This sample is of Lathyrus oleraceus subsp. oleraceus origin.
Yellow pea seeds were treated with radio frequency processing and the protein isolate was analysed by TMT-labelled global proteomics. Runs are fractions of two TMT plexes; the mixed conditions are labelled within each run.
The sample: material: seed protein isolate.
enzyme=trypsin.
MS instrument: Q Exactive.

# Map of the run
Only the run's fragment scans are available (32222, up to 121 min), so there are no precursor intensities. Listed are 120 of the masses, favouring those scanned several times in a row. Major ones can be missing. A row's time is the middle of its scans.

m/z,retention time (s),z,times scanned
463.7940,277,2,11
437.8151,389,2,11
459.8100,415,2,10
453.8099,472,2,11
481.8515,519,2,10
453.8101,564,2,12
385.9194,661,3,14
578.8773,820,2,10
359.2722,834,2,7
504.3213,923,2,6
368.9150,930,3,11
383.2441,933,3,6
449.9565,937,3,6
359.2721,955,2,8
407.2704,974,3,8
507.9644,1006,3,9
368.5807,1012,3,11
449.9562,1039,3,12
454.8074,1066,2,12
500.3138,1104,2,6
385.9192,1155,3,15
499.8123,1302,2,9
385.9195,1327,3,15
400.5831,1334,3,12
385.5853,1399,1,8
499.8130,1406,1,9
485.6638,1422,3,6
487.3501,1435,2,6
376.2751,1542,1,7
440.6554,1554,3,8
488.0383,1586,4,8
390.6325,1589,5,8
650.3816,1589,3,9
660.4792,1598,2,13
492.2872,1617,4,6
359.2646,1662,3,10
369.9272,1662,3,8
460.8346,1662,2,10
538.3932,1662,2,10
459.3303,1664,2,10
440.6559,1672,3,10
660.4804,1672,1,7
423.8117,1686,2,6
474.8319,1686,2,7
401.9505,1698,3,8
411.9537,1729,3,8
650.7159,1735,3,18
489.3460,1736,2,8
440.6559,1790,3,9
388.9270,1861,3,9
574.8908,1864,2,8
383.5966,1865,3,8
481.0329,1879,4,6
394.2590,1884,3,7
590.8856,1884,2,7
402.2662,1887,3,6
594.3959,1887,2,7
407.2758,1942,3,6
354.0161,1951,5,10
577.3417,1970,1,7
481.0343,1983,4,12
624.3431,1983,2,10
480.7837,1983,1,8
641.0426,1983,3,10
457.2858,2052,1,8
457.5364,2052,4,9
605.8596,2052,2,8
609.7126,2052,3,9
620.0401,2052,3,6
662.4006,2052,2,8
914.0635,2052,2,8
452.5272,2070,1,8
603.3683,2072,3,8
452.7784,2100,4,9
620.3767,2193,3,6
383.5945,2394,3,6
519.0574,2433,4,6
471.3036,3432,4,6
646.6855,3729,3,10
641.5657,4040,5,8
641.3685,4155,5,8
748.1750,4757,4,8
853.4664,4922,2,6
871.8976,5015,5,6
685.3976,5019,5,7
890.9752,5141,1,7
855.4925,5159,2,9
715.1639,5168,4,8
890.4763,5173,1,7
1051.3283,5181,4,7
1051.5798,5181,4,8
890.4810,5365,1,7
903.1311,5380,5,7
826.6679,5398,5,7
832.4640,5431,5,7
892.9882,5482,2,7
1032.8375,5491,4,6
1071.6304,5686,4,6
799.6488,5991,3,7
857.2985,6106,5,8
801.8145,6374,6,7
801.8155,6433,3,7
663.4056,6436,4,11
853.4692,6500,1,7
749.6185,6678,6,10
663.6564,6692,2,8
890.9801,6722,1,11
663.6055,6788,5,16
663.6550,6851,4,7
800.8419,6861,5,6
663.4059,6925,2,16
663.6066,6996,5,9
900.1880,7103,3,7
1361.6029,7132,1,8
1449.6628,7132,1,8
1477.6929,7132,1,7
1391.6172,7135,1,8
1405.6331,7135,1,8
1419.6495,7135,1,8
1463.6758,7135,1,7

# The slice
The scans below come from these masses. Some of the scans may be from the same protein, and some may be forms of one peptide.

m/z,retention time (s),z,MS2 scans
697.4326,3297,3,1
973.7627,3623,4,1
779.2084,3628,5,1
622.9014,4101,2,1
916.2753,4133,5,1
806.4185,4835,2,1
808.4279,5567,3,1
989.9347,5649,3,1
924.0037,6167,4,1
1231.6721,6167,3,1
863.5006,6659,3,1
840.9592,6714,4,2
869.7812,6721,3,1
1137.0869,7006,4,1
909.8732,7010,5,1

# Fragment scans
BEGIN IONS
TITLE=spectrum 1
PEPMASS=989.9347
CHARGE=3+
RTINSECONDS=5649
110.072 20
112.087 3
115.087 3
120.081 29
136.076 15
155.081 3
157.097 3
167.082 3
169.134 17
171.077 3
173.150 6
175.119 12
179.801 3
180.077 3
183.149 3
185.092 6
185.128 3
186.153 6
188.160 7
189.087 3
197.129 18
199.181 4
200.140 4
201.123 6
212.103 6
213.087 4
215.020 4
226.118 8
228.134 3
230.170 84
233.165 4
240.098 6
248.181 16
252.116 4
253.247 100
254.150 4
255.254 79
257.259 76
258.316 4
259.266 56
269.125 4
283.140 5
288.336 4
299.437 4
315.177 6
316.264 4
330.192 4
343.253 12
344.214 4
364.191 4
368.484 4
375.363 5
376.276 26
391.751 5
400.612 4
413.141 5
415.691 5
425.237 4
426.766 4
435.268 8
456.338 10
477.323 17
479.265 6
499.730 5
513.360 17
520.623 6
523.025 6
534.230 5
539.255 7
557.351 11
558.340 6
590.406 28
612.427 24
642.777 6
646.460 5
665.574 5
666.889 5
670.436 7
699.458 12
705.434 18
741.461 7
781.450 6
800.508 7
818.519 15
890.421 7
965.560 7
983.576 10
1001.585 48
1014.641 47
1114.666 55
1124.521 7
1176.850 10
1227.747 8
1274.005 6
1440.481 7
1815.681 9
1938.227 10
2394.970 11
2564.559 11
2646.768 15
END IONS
Plausible peptides:
1. [+229.1629]-LLGVSTSNLLIANSGNGLPVIDLTK[+229.1629] (good, 90%)
Source protein: Damage-control phosphatase ARMT1-like metal-binding domain-containing protein (KIW84_063540, A0A9D4WA49)
Fragment matches: {"230.170": "whole tag", "343.253": "b1", "344.214": "y4-H2O++", "376.276": "y1", "425.237": "int PVID", "456.338": "b2", "477.323": "y2", "513.360": "b3", "590.406": "y3", "612.427": "b4", "699.458": "b5", "705.434": "y4", "800.508": "b6", "818.519": "y5", "983.576": "b8-H2O", "1001.585": "b8", "1014.641": "y7", "1114.666": "b9", "1227.747": "b10"}

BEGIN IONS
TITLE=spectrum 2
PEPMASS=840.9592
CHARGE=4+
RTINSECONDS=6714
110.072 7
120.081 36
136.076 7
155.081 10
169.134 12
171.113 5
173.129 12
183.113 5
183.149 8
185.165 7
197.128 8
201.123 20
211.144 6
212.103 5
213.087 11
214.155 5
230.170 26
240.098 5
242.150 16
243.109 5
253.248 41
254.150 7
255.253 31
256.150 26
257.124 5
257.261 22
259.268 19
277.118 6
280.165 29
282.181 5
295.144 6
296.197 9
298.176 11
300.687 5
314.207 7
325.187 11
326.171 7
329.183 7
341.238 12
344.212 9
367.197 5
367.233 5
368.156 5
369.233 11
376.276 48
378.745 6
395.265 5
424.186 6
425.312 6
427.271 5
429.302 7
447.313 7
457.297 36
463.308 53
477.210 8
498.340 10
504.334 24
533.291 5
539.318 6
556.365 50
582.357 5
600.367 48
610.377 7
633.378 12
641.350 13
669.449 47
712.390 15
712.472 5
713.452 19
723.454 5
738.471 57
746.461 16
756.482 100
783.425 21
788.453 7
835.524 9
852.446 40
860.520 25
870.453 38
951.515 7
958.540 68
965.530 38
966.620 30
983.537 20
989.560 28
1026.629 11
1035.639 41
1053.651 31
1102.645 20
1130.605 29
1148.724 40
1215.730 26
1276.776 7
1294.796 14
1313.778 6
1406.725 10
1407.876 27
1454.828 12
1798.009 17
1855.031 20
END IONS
Plausible peptides:
1. [+229.1629]-TFYAASIFFEILNQFGPVQPDLEQK[+229.1629] (firm, 99%)
Source protein: Uncharacterized protein (KIW84_020264, A0A9D4Y569)
Fragment matches: {"120.081": "imm. F", "136.076": "imm. Y", "230.170": "whole tag", "254.150": "int GPV", "325.187": "int PVQ", "326.171": "int PDL", "376.276": "y1", "424.186": "int FFE", "504.334": "y2", "633.378": "y3", "641.350": "b3", "712.390": "b4", "746.461": "y4", "783.425": "b5", "852.446": "b6-H2O", "870.453": "b6", "958.540": "y6", "965.530": "b7-H2O", "983.537": "b7", "1130.605": "b8", "1406.725": "b10"}
Probable co-eluting peptide: [+229.1629]-NIVLSPLSLQLVLSIIAAGSEGPTQQQLLEFLHSK[+229.1629], charge 5, m/z 841.30; its peaks: b2 457.297, y2 463.308, b3 556.365, y3 600.367, b4 669.449, y4 713.452, b5 756.482, y5 860.520, b7 966.620, y6 989.560, b8 1053.651, y7 1102.645, y8 1215.730, b10 1294.796, b11 1407.876, y13 1798.009, y14 1855.031

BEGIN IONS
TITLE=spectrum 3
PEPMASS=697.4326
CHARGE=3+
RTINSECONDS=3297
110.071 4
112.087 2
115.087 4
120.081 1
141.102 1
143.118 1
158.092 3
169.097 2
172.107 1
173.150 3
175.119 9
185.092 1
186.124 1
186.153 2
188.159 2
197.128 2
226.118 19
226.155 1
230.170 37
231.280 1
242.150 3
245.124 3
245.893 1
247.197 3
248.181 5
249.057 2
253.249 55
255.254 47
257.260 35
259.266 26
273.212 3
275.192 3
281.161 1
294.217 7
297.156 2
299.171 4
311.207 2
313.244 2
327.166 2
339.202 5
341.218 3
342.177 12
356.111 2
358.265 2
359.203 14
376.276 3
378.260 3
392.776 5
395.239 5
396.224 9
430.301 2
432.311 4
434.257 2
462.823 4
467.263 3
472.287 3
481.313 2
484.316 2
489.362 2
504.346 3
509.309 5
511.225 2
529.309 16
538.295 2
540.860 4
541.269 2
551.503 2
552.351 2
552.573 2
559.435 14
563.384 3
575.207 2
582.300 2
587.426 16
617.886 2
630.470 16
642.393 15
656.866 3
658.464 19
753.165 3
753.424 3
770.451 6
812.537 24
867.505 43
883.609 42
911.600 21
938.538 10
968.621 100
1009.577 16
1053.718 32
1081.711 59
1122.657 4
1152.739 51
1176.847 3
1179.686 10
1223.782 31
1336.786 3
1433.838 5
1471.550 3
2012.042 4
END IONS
Plausible peptides:
1. [+229.1629]-K[+229.1629]APGVGLAAPQIGIPSR (firm, 99%)
Source protein: Peptide deformylase (KIW84_077053, A0A9D4VZQ5)
Fragment matches: {"112.087": "imm. R-NH3", "141.102": "int AP-CO", "158.092": "y1-NH3", "169.097": "int AP", "175.119": "y1", "185.092": "int PS", "226.118": "int PQ", "230.170": "whole tag", "242.150": "int QI", "245.124": "y2-NH3", "294.217": "b1++", "297.156": "int APQ", "299.171": "int QIG", "339.202": "int PQI", "341.218": "int VGLA", "342.177": "y3-NH3", "359.203": "y3", "378.260": "b3++", "396.224": "int PQIG", "434.257": "y8++", "472.287": "y4", "509.309": "int PQIGI", "529.309": "y5", "559.435": "a1", "587.426": "b1", "630.470": "a2", "642.393": "y6", "658.464": "b2", "753.424": "y7-NH3", "770.451": "y7", "812.537": "b4", "867.505": "y8", "883.609": "a5", "911.600": "b5", "938.538": "y9", "968.621": "b6", "1009.577": "y10", "1053.718": "a7", "1081.711": "b7", "1122.657": "y11", "1152.739": "b8", "1179.686": "y12", "1223.782": "b9"}

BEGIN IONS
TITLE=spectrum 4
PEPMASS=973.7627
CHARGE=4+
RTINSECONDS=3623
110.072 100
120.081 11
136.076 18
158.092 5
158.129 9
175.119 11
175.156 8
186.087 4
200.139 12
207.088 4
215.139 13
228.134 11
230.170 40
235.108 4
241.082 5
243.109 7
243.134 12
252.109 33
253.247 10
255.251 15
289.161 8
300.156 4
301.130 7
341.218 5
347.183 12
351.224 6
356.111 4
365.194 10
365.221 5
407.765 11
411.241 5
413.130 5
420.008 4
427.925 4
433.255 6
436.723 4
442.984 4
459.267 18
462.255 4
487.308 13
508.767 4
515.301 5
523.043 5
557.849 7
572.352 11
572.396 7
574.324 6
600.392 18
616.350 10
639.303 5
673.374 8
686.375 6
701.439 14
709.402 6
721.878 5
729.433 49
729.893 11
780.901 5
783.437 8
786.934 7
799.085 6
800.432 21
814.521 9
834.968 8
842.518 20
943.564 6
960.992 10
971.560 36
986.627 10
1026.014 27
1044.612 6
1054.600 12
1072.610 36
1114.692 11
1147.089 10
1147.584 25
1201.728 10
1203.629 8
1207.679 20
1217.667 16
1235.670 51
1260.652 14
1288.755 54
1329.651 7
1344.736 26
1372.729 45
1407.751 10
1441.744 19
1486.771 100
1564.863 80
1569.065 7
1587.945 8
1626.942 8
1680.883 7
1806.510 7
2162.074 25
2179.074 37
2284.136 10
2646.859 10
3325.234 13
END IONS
Plausible peptides:
1. LEK[+229.1629]EIETYHNLLEGGQEDFESSGAGK[+229.1629]IGLGGR (firm, 99%)
Source protein: Keratin, type I cytoskeletal 9 (KRT9, P35527, Homo sapiens) (or a close relative), a common contaminant
Fragment matches: {"110.072": "imm. H", "120.081": "imm. F", "136.076": "imm. Y", "158.092": "y1-NH3", "175.119": "y1", "186.087": "int GQ", "200.139": "int NL-CO", "215.139": "a2", "228.134": "int NL", "230.170": "whole tag", "243.109": "int GGQ", "243.134": "b2", "252.109": "int HN", "289.161": "y3", "300.156": "int LEG", "301.130": "int YH", "341.218": "int NLL", "365.194": "int HNL", "365.221": "b4++", "459.267": "y5", "487.308": "int EK[+229.1629]", "557.849": "y10++", "572.352": "y6", "572.396": "a3", "600.392": "b3", "616.350": "int EK[+229.1629]E", "701.439": "a4", "709.402": "y13++", "729.433": "b4", "800.432": "b11++", "814.521": "a5", "842.518": "b5", "943.564": "a6", "971.560": "b6", "986.627": "y8", "1026.014": "y19++", "1044.612": "a7", "1054.600": "b7-H2O", "1072.610": "b7", "1114.692": "y10", "1147.089": "y21++", "1147.584": "y21++ M+1", "1201.728": "y11", "1203.629": "y22++", "1207.679": "a8", "1217.667": "b8-H2O", "1235.670": "b8", "1260.652": "y23++", "1288.755": "y12", "1344.736": "a9", "1372.729": "b9", "1486.771": "b10", "1564.863": "y14", "2162.074": "y20-H2O"}

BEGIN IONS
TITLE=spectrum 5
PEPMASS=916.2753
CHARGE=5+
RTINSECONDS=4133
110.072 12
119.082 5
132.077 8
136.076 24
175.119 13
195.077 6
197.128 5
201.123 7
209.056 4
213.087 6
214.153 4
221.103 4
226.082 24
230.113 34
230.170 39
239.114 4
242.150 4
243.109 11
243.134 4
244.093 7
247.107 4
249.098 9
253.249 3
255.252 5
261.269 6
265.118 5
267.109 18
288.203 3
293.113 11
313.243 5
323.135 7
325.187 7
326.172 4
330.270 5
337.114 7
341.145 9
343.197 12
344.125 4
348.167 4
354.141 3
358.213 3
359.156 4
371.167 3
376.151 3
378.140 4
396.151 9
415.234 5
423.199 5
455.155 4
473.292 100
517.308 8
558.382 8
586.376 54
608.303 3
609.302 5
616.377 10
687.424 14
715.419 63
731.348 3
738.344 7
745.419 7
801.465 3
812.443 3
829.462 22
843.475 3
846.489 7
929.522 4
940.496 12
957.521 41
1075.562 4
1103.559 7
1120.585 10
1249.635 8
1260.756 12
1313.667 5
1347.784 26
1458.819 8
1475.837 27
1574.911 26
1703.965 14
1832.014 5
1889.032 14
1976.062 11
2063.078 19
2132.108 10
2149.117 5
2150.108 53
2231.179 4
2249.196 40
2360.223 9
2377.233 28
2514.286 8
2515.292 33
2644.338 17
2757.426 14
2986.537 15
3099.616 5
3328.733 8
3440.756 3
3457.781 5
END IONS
Plausible peptides:
1. K[+229.1629]DIENQYETQITQIEHEVSSSGQEVQSSAK[+229.1629]EVTQLR (good, 90%)
2. [+229.1629]-KDIENQYETQITQIEHEVSSSGQEVQSSAK[+229.1629]EVTQLR (speculative, 10%)
Source protein: Keratin, type I cytoskeletal 9 (KRT9, P35527, Homo sapiens) (or a close relative), a common contaminant
Fragment matches for the first candidate: {"110.072": "imm. H", "136.076": "imm. Y", "175.119": "y1", "201.123": "int VT", "214.153": "int QI-CO", "226.082": "int EN-H2O", "230.113": "int TQ", "230.170": "whole tag", "239.114": "int EH-CO", "242.150": "int QI", "243.109": "int NQ", "243.134": "int IE", "244.093": "int EN", "249.098": "int EH-H2O", "265.118": "int YE-CO", "267.109": "int EH", "288.203": "y2", "293.113": "int YE", "325.187": "int TQI-H2O", "330.270": "a1", "341.145": "int ETQ-H2O", "343.197": "int TQI", "358.213": "b4++", "359.156": "int ETQ", "378.140": "int EHE-H2O", "396.151": "int EHE", "415.234": "b5++", "473.292": "b2", "517.308": "y4", "558.382": "a3", "586.376": "b3", "616.377": "y5", "687.424": "a4", "715.419": "b4", "745.419": "y6", "801.465": "a5", "812.443": "b5-NH3", "829.462": "b5", "843.475": "y13-H2O++", "929.522": "a6", "940.496": "b6-NH3", "957.521": "b6", "1075.562": "y18++", "1103.559": "b7-NH3", "1120.585": "b7", "1249.635": "b8", "1260.756": "y9", "1313.667": "y22-H2O++", "1347.784": "y10", "1458.819": "y11-NH3", "1475.837": "y11", "1574.911": "y12", "1703.965": "y13", "1832.014": "y14", "1889.032": "y15", "1976.062": "y16", "2132.108": "y18-H2O", "2150.108": "y18", "2231.179": "y19-H2O", "2249.196": "y19", "2360.223": "y20-H2O", "2644.338": "y22", "2757.426": "y23", "2986.537": "y25", "3099.616": "y26", "3328.733": "y28", "3440.756": "y29-NH3", "3457.781": "y29"}

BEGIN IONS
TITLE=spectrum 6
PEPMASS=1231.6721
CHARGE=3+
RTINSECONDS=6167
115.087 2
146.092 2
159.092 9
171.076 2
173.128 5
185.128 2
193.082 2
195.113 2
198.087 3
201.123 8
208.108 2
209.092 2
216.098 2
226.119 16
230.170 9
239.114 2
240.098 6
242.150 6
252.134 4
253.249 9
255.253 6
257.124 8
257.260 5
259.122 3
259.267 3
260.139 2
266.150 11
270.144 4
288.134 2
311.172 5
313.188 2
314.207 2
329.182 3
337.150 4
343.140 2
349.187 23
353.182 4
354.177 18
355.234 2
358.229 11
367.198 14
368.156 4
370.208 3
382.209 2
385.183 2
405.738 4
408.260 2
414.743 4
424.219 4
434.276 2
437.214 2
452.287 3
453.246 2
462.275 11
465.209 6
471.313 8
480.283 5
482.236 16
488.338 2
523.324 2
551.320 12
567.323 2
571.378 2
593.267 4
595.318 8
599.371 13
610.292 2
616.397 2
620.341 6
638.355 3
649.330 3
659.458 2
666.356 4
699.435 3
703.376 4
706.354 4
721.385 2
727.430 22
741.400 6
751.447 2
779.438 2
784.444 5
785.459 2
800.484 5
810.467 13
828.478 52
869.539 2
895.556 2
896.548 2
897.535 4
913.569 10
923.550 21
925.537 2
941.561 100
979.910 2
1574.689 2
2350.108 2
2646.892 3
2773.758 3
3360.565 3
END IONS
Plausible peptides:
1. [+229.1629]-QLQQTLPPATLASTWSSLQPQQQIALQSILSS (tentative, 60%)
Source protein: Uncharacterized protein (KIW84_071839, A0A9D4VKG7), if the peptide is right
Fragment matches: {"159.092": "imm. W", "193.082": "y2", "230.170": "whole tag", "252.134": "int PAT-H2O", "266.150": "int PPA", "270.144": "int PAT", "311.172": "int SLQ-H2O", "313.188": "int QIA", "314.207": "int SIL", "329.182": "int SLQ", "354.177": "int QPQ", "358.229": "b1", "367.198": "int PPAT", "370.208": "int LQQ", "385.183": "int QQQ", "471.313": "b2", "480.283": "int PPATL", "482.236": "int QPQQ", "551.320": "int PPATLA", "571.378": "a3", "595.318": "int PQQQI", "599.371": "b3", "666.356": "int PQQQIA", "699.435": "a4", "727.430": "b4", "800.484": "a5", "810.467": "b5-H2O", "828.478": "b5", "913.569": "a6", "923.550": "b6-H2O", "941.561": "b6"}

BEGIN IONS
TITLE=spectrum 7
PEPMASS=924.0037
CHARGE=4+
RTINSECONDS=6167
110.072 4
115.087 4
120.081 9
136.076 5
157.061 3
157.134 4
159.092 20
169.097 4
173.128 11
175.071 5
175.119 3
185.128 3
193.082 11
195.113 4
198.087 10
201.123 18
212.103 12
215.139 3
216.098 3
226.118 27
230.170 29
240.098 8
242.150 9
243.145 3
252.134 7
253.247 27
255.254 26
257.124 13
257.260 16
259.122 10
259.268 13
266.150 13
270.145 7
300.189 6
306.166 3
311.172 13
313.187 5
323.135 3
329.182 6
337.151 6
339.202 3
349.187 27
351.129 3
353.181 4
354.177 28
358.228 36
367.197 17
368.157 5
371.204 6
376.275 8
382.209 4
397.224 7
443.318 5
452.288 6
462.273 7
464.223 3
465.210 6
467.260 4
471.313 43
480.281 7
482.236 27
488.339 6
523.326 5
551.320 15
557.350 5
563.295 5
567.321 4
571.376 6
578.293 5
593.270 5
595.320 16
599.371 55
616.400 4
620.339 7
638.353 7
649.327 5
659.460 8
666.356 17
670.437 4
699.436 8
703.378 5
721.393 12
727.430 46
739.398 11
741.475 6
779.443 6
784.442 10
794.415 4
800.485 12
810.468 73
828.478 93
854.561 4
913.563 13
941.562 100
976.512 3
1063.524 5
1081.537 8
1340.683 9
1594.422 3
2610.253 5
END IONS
Plausible peptides:
1. [+229.1629]-QLQQTLPPATLASTWSSLQPQQQIALQSILSS (good, 90%)
Source protein: Uncharacterized protein (KIW84_071839, A0A9D4VKG7)
Fragment matches: {"159.092": "imm. W", "175.071": "y2-H2O", "193.082": "y2", "230.170": "whole tag", "252.134": "int PAT-H2O", "266.150": "int PPA", "270.145": "int PAT", "306.166": "y3", "311.172": "int SLQ-H2O", "313.187": "int QIA", "329.182": "int SLQ", "339.202": "int LQP", "354.177": "int QPQ", "358.228": "b1", "367.197": "int PPAT", "443.318": "a2", "467.260": "int LQPQ", "471.313": "b2", "480.281": "int PPATL", "482.236": "int QPQQ", "551.320": "int PPATLA", "571.376": "a3", "595.320": "int PQQQI", "599.371": "b3", "666.356": "int PQQQIA", "699.436": "a4", "727.430": "b4", "800.485": "a5", "810.468": "b5-H2O", "828.478": "b5", "913.563": "a6", "941.562": "b6"}

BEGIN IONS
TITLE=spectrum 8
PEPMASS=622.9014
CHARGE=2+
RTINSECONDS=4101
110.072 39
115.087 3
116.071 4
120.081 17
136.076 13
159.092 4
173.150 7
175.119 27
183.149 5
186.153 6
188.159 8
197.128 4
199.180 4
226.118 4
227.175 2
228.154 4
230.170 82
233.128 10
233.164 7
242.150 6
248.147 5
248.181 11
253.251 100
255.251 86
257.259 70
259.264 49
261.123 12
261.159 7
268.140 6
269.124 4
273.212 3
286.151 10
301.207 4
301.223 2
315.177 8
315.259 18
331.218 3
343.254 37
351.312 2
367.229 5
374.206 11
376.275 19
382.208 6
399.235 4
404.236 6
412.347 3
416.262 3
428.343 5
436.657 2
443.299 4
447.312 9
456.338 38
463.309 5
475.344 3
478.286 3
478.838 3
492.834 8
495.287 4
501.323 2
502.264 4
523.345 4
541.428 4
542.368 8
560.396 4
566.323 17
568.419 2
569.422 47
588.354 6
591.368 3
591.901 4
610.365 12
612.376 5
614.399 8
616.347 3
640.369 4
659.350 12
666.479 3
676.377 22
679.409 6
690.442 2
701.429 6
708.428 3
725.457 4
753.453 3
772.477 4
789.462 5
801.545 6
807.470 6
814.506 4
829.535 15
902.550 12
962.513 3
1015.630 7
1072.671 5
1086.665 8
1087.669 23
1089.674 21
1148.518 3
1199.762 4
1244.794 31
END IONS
Plausible peptides:
1. [+229.1629]-LLLPYLQR (firm, 99%)
Source protein: Uncharacterized protein (KIW84_020264, A0A9D4Y569)
Fragment matches: {"136.076": "imm. Y", "175.119": "y1", "230.170": "whole tag", "286.151": "y2-NH3", "315.259": "a1", "343.254": "b1", "374.206": "int LPY", "399.235": "y3-NH3", "416.262": "y3", "428.343": "a2", "456.338": "b2", "502.264": "int PYLQ", "541.428": "a3", "569.422": "b3", "659.350": "y5-NH3", "666.479": "b4", "676.377": "y5", "789.462": "y6", "801.545": "a5", "829.535": "b5", "902.550": "y7", "1244.794": "precursor"}

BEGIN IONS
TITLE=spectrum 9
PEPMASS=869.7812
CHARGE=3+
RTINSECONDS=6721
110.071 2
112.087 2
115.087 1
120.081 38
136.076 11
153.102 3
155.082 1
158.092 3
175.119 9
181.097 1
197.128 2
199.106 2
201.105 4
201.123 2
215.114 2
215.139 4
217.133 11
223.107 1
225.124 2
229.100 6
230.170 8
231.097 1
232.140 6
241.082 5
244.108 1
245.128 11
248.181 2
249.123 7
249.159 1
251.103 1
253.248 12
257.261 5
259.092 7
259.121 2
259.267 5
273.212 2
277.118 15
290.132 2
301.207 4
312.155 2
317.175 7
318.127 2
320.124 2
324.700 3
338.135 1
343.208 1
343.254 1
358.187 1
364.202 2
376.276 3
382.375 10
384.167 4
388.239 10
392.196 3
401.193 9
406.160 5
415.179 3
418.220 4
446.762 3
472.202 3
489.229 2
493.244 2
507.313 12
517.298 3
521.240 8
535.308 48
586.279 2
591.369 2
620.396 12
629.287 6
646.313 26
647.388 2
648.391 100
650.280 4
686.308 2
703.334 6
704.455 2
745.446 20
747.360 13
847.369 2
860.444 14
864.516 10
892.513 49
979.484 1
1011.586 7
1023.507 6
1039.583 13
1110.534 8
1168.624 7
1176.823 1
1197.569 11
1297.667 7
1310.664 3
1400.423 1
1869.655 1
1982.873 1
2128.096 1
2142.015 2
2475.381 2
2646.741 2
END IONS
Plausible peptides:
1. [+229.1629]-ASFLPFFEELSSYLTPMWGR (firm, 99%)
Source protein: Uncharacterized protein (KIW84_071839, A0A9D4VKG7)
Fragment matches: {"112.087": "imm. R-NH3", "120.081": "imm. F", "136.076": "imm. Y", "158.092": "y1-NH3", "175.119": "y1", "181.097": "int TP-H2O", "197.128": "int LT-H2O", "199.106": "int TP", "201.105": "int PM-CO", "201.123": "int LS", "215.114": "y2-NH3", "215.139": "int LT", "217.133": "int PF-CO", "223.107": "int SY-CO", "229.100": "int PM", "230.170": "whole tag", "231.097": "int EE-CO", "232.140": "y2", "241.082": "int EE-H2O", "244.108": "int WG", "245.128": "int PF", "249.123": "int FE-CO", "251.103": "int SY", "259.092": "int EE", "273.212": "a1", "277.118": "int FE", "290.132": "int MW-CO", "301.207": "b1", "318.127": "int MW", "320.124": "int SSY-H2O", "338.135": "int SSY", "388.239": "b2", "392.196": "int PFF", "401.193": "y3-NH3", "406.160": "int FEE", "415.179": "int PMW", "418.220": "y3", "472.202": "int PMWG", "507.313": "a3", "517.298": "b3-H2O", "521.240": "int PFFE", "535.308": "b3", "620.396": "a4", "629.287": "y5-NH3", "646.313": "y5", "648.391": "b4", "650.280": "int PFFEE", "745.446": "b5", "747.360": "y6", "860.444": "y7", "864.516": "a6", "892.513": "b6", "1011.586": "a7", "1023.507": "y8", "1039.583": "b7", "1110.534": "y9", "1168.624": "b8", "1197.569": "y10", "1297.667": "b9", "1310.664": "y11"}

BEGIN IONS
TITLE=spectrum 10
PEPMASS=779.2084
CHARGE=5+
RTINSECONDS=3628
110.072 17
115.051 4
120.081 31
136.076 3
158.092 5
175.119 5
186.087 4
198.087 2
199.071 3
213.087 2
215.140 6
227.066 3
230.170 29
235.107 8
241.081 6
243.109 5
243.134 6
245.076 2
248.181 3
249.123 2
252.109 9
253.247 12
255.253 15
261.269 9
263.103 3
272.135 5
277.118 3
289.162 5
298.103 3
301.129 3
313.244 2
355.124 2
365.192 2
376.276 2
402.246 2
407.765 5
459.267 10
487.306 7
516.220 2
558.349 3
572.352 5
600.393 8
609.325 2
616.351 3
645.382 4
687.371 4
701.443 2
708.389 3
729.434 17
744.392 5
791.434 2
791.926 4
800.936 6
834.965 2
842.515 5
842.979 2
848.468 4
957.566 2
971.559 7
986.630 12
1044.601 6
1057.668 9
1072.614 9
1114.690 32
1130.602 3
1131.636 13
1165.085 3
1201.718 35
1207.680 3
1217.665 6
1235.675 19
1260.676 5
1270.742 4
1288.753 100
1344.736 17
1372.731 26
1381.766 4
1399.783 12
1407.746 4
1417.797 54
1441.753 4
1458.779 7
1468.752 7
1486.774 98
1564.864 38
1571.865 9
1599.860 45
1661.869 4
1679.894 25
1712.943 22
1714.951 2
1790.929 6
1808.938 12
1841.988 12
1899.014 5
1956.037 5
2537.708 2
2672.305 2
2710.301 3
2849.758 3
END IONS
The same neutral mass as scan 4, at another charge and at about the same time. Recurring here: scan 4's y3, y5, y6, y8, y10, y11, y12 and y14.
Plausible peptides:
1. LEK[+229.1629]EIETYHNLLEGGQEDFESSGAGK[+229.1629]IGLGGR (firm, 99%)
Source protein: Keratin, type I cytoskeletal 9 (KRT9, P35527, Homo sapiens) (or a close relative), a common contaminant
Fragment matches: {"110.072": "imm. H", "115.051": "int GG", "120.081": "imm. F", "136.076": "imm. Y", "158.092": "y1-NH3", "175.119": "y1", "186.087": "int GQ", "215.140": "a2", "227.066": "int ED-H2O", "230.170": "whole tag", "235.107": "int DF-CO", "243.109": "int GGQ", "243.134": "b2", "245.076": "int ED", "249.123": "int FE-CO", "252.109": "int HN", "263.103": "int DF", "272.135": "y3-NH3", "277.118": "int FE", "289.162": "y3", "301.129": "int YH", "365.192": "int HNL", "402.246": "y4", "459.267": "y5", "487.306": "int EK[+229.1629]", "516.220": "int TYHN", "572.352": "y6", "600.393": "b3", "616.351": "int EK[+229.1629]E", "701.443": "a4", "729.434": "b4", "791.434": "b11-H2O++", "791.926": "b11-NH3++", "842.515": "b5", "848.468": "b12-NH3++", "971.559": "b6", "986.630": "y8", "1057.668": "y9", "1072.614": "b7", "1114.690": "y10", "1201.718": "y11", "1207.680": "a8", "1217.665": "b8-H2O", "1235.675": "b8", "1270.742": "y12-H2O", "1288.753": "y12", "1344.736": "a9", "1372.731": "b9", "1399.783": "y13-H2O", "1417.797": "y13", "1458.779": "a10", "1468.752": "b10-H2O", "1486.774": "b10", "1564.864": "y14", "1571.865": "a11", "1599.860": "b11", "1661.869": "y15-H2O", "1679.894": "y15", "1712.943": "b12", "1790.929": "y16-H2O", "1808.938": "y16", "1841.988": "b13", "1899.014": "b14", "1956.037": "b15"}

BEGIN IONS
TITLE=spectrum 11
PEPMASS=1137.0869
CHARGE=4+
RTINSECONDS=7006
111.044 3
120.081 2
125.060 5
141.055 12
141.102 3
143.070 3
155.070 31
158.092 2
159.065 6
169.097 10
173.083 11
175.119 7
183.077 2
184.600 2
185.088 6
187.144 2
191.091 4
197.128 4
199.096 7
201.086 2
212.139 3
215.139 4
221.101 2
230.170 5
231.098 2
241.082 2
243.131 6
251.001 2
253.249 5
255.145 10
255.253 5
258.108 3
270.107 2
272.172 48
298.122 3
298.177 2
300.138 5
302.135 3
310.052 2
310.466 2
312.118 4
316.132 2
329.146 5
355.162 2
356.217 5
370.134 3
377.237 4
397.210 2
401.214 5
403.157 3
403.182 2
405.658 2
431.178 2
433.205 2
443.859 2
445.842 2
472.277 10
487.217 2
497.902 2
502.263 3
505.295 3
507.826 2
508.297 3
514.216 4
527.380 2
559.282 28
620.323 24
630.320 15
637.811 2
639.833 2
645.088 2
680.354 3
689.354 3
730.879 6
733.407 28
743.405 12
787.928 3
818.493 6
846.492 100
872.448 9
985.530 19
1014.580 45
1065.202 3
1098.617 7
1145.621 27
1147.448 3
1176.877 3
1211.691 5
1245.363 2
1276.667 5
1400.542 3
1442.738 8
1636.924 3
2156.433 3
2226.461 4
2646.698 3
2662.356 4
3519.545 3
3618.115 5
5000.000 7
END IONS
Plausible peptides:
1. [+229.1629]-FQDLLPAMMTTLTEALNSGQEATAQEALELLIELAGTEPR (good, 90%)
Source protein: Uncharacterized protein (KIW84_071839, A0A9D4VKG7)
Fragment matches: {"120.081": "imm. F", "141.102": "int PA-CO", "158.092": "y1-NH3", "169.097": "int PA", "175.119": "y1", "183.077": "int EA-H2O", "187.144": "int TL-CO", "197.128": "int TL-H2O", "201.086": "int EA", "215.139": "int TL", "230.170": "whole tag", "231.098": "int TE", "243.131": "int LE", "255.145": "y2-NH3", "258.108": "int QE", "272.172": "y2", "300.138": "int PAM", "302.135": "int TEA", "329.146": "int QEA", "356.217": "int LEL", "377.237": "b1", "401.214": "y3", "431.178": "int PAMM", "502.263": "y4", "505.295": "b2", "559.282": "y5", "620.323": "b3", "630.320": "y6", "733.407": "b4", "743.405": "y7", "818.493": "a5", "846.492": "b5", "872.448": "y8", "985.530": "y9", "1014.580": "b7", "1098.617": "y10", "1145.621": "b8", "1211.691": "y11", "1276.667": "b9"}

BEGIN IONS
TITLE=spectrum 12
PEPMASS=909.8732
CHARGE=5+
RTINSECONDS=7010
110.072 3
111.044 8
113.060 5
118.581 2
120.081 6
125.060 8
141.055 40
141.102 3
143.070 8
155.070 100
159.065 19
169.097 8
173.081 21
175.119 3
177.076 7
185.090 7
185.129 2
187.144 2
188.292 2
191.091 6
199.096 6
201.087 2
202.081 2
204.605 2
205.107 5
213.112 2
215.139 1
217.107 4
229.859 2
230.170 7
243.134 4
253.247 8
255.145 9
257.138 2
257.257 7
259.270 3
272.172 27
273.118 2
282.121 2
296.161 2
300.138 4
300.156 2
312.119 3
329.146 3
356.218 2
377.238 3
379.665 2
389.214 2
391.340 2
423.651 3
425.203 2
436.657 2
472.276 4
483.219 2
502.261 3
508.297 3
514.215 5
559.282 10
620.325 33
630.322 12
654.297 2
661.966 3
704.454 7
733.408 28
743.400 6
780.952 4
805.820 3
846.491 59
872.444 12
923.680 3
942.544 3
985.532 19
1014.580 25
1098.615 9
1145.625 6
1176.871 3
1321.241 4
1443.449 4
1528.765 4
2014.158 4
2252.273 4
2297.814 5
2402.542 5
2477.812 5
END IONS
Same neutral mass as scan 11, in a different charge state and at about the same time. Shared peaks include that scan's y2, y4, y5, y6, y7, y8, y9 and y10.
Plausible peptides:
1. [+229.1629]-FQDLLPAMMTTLTEALNSGQEATAQEALELLIELAGTEPR (good, 90%)
Source protein: Uncharacterized protein (KIW84_071839, A0A9D4VKG7)
Fragment matches: {"120.081": "imm. F", "175.119": "y1", "230.170": "whole tag", "255.145": "y2-NH3", "272.172": "y2", "273.118": "int SGQ", "300.138": "int PAM", "329.146": "int QEA", "356.218": "int LEL", "377.238": "b1", "502.261": "y4", "559.282": "y5", "620.325": "b3", "630.322": "y6", "733.408": "b4", "743.400": "y7", "846.491": "b5", "872.444": "y8", "985.532": "y9", "1014.580": "b7", "1098.615": "y10", "1145.625": "b8"}

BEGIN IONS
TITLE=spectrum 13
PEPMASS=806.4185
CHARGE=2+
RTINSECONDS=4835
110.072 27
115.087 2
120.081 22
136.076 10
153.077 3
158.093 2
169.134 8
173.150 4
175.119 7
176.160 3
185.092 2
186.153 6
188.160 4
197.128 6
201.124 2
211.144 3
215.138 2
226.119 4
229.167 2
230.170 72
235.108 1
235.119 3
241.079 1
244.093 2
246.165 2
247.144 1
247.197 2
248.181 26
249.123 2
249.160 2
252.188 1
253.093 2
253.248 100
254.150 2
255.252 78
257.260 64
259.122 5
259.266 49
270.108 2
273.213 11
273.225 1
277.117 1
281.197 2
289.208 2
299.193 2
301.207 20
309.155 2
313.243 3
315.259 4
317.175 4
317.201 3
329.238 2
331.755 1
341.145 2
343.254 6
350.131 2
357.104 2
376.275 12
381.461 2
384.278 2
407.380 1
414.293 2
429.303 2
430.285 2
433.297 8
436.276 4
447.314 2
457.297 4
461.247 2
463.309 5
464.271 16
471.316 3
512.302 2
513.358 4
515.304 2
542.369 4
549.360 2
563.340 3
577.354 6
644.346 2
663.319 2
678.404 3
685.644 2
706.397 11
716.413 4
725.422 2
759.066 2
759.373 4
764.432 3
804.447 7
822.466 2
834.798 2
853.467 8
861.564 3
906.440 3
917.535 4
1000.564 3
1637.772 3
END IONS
Plausible peptides:
1. [+229.1629]-AYLEFFC[+45.9877]SK[+229.1629] (good, 90%)
Source protein: Methylenetetrahydrofolate reductase (KIW84_063214, A0A9D5A4J3)
Fragment matches: {"120.081": "imm. F", "136.076": "imm. Y", "230.170": "whole tag", "273.213": "a1", "301.207": "b1", "376.275": "y1", "436.276": "a2", "463.309": "y2", "464.271": "b2", "549.360": "a3", "577.354": "b3", "678.404": "a4", "706.397": "b4", "759.373": "y4", "853.467": "b5", "906.440": "y5"}

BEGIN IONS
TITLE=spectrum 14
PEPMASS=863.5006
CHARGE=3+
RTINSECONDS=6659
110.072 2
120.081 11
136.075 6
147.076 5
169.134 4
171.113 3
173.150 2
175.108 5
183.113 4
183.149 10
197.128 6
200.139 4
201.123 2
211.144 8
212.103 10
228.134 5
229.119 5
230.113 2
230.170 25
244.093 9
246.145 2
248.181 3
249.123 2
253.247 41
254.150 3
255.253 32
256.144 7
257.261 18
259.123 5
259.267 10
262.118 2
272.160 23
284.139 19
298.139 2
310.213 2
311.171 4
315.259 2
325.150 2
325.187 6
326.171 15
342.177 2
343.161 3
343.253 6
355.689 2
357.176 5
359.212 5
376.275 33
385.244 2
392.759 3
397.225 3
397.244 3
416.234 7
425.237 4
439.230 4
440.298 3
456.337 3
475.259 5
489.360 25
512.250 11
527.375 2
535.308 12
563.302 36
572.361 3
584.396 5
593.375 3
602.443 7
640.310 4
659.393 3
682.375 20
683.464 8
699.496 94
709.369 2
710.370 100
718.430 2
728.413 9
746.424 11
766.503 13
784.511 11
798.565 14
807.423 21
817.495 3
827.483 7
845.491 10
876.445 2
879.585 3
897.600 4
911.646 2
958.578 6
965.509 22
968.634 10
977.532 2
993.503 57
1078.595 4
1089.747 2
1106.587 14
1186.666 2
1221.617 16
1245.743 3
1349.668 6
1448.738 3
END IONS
Plausible peptides:
1. [+229.1629]-EGFFPWIDQVAGTLVPLLK[+229.1629] (firm, 99%)
Source protein: Uncharacterized protein (KIW84_071839, A0A9D4VKG7)
Fragment matches: {"120.081": "imm. F", "169.134": "int VP-CO", "171.113": "int VA", "183.149": "int PL-CO", "197.128": "int VP", "200.139": "int QV-CO", "201.123": "int ID-CO", "211.144": "int PL", "212.103": "int AGT-H2O", "228.134": "int QV", "229.119": "int ID", "230.113": "int AGT", "230.170": "whole tag", "244.093": "int DQ", "254.150": "int GTL-H2O", "256.144": "int PW-CO", "272.160": "int GTL", "284.139": "int PW", "310.213": "int LVP", "343.161": "int DQV", "357.176": "int IDQ", "359.212": "b1", "376.275": "y1", "397.225": "int PWI", "416.234": "b2", "489.360": "y2", "512.250": "int PWID", "535.308": "a3", "563.302": "b3", "602.443": "y3", "640.310": "int PWIDQ", "682.375": "a4", "699.496": "y4", "710.370": "b4", "798.565": "y5", "807.423": "b5", "911.646": "y6", "965.509": "a6", "993.503": "b6", "1078.595": "a7", "1106.587": "b7", "1221.617": "b8", "1349.668": "b9", "1448.738": "b10"}

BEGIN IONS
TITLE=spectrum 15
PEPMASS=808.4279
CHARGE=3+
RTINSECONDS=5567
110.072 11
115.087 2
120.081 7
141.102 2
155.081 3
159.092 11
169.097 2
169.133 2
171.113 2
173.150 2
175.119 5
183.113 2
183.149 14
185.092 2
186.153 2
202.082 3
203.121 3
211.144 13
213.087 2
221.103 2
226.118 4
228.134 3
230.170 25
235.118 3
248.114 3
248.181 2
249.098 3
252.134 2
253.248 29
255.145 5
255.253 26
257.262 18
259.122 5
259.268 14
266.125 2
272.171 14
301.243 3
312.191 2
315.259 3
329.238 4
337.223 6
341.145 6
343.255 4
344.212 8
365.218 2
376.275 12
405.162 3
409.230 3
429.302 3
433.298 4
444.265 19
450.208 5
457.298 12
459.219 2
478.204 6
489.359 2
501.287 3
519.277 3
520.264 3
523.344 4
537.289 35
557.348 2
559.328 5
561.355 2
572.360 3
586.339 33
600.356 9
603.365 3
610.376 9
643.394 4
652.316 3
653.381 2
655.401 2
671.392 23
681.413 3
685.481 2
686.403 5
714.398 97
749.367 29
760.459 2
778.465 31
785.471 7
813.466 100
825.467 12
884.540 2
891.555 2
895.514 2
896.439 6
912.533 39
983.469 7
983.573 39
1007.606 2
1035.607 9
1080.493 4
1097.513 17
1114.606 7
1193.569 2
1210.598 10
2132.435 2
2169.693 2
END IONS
Plausible peptides:
1. [+229.1629]-NLEQVVAMVLNSFPDQHPR (firm, 99%)
Source protein: Uncharacterized protein (KIW84_071839, A0A9D4VKG7)
Fragment matches: {"110.072": "imm. H", "120.081": "imm. F", "171.113": "int VA", "175.119": "y1", "185.092": "int PD-CO", "202.082": "int NS", "213.087": "int PD", "228.134": "int QV", "230.170": "whole tag", "235.118": "int HP", "255.145": "y2-NH3", "266.125": "int QH", "272.171": "y2", "341.145": "int PDQ", "344.212": "b1", "409.230": "y3", "429.302": "a2", "457.298": "b2", "478.204": "int PDQH", "519.277": "y4-H2O", "520.264": "y4-NH3", "537.289": "y4", "586.339": "b3", "652.316": "y5", "686.403": "a4", "714.398": "b4", "749.367": "y6", "785.471": "a5", "813.466": "b5", "884.540": "a6", "895.514": "b6-NH3", "896.439": "y7", "912.533": "b6", "983.469": "y8", "983.573": "b7", "1080.493": "y9-NH3", "1097.513": "y9", "1114.606": "b8", "1193.569": "y10-NH3", "1210.598": "y10"}

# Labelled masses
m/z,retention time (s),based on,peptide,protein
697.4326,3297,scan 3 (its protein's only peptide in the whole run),[+229.1629]-K[+229.1629]APGVGLAAPQIGIPSR,Peptide deformylase (A0A9D4VZQ5) (rests on one peptide)
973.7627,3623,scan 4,LEK[+229.1629]EIETYHNLLEGGQEDFESSGAGK[+229.1629]IGLGGR,"KRT9 of Homo sapiens (or a close relative), a contaminant"
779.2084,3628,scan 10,LEK[+229.1629]EIETYHNLLEGGQEDFESSGAGK[+229.1629]IGLGGR,"KRT9 of Homo sapiens (or a close relative), a contaminant"
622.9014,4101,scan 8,[+229.1629]-LLLPYLQR,Uncharacterized protein (A0A9D4Y569)
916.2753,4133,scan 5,K[+229.1629]DIENQYETQITQIEHEVSSSGQEVQSSAK[+229.1629]EVTQLR (site uncertain),"KRT9 of Homo sapiens (or a close relative), a contaminant"
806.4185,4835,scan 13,[+229.1629]-AYLEFFC[+45.9877]SK[+229.1629],Methylenetetrahydrofolate reductase (A0A9D5A4J3)
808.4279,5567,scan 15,[+229.1629]-NLEQVVAMVLNSFPDQHPR,Uncharacterized protein (A0A9D4VKG7)
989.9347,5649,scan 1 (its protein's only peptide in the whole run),[+229.1629]-LLGVSTSNLLIANSGNGLPVIDLTK[+229.1629],Damage-control phosphatase ARMT1-like metal-binding domain-containing protein (A0A9D4WA49) (rests on one peptide)
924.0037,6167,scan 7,[+229.1629]-QLQQTLPPATLASTWSSLQPQQQIALQSILSS,Uncharacterized protein (A0A9D4VKG7)
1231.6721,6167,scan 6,[+229.1629]-QLQQTLPPATLASTWSSLQPQQQIALQSILSS (uncertain),"Uncharacterized protein (A0A9D4VKG7), if the peptide is right"
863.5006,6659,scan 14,[+229.1629]-EGFFPWIDQVAGTLVPLLK[+229.1629],Uncharacterized protein (A0A9D4VKG7)
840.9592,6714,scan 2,[+229.1629]-TFYAASIFFEILNQFGPVQPDLEQK[+229.1629],Uncharacterized protein (A0A9D4Y569)
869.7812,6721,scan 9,[+229.1629]-ASFLPFFEELSSYLTPMWGR,Uncharacterized protein (A0A9D4VKG7)
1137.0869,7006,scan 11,[+229.1629]-FQDLLPAMMTTLTEALNSGQEATAQEALELLIELAGTEPR,Uncharacterized protein (A0A9D4VKG7)
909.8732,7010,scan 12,[+229.1629]-FQDLLPAMMTTLTEALNSGQEATAQEALELLIELAGTEPR,Uncharacterized protein (A0A9D4VKG7)

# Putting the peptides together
- Scans 2 and 8: 2 peptides of Uncharacterized protein (KIW84_020264, A0A9D4Y569). These scans cover residues 10-17 and 107-131 of its 509 residues.
- Scans 4, 5 and 10: 2 peptides of Keratin, type I cytoskeletal 9 (KRT9, P35527, Homo sapiens), a common contaminant. These scans cover residues 339-374 and 447-478 of its 623 residues.
- Scans 7, 9, 11, 12, 14 and 15: 5 peptides of Uncharacterized protein (KIW84_071839, A0A9D4VKG7). These scans cover residues 226-265, 416-434, 705-723, 874-893 and 1086-1117 of its 1117 residues. Scan 6 may belong here too.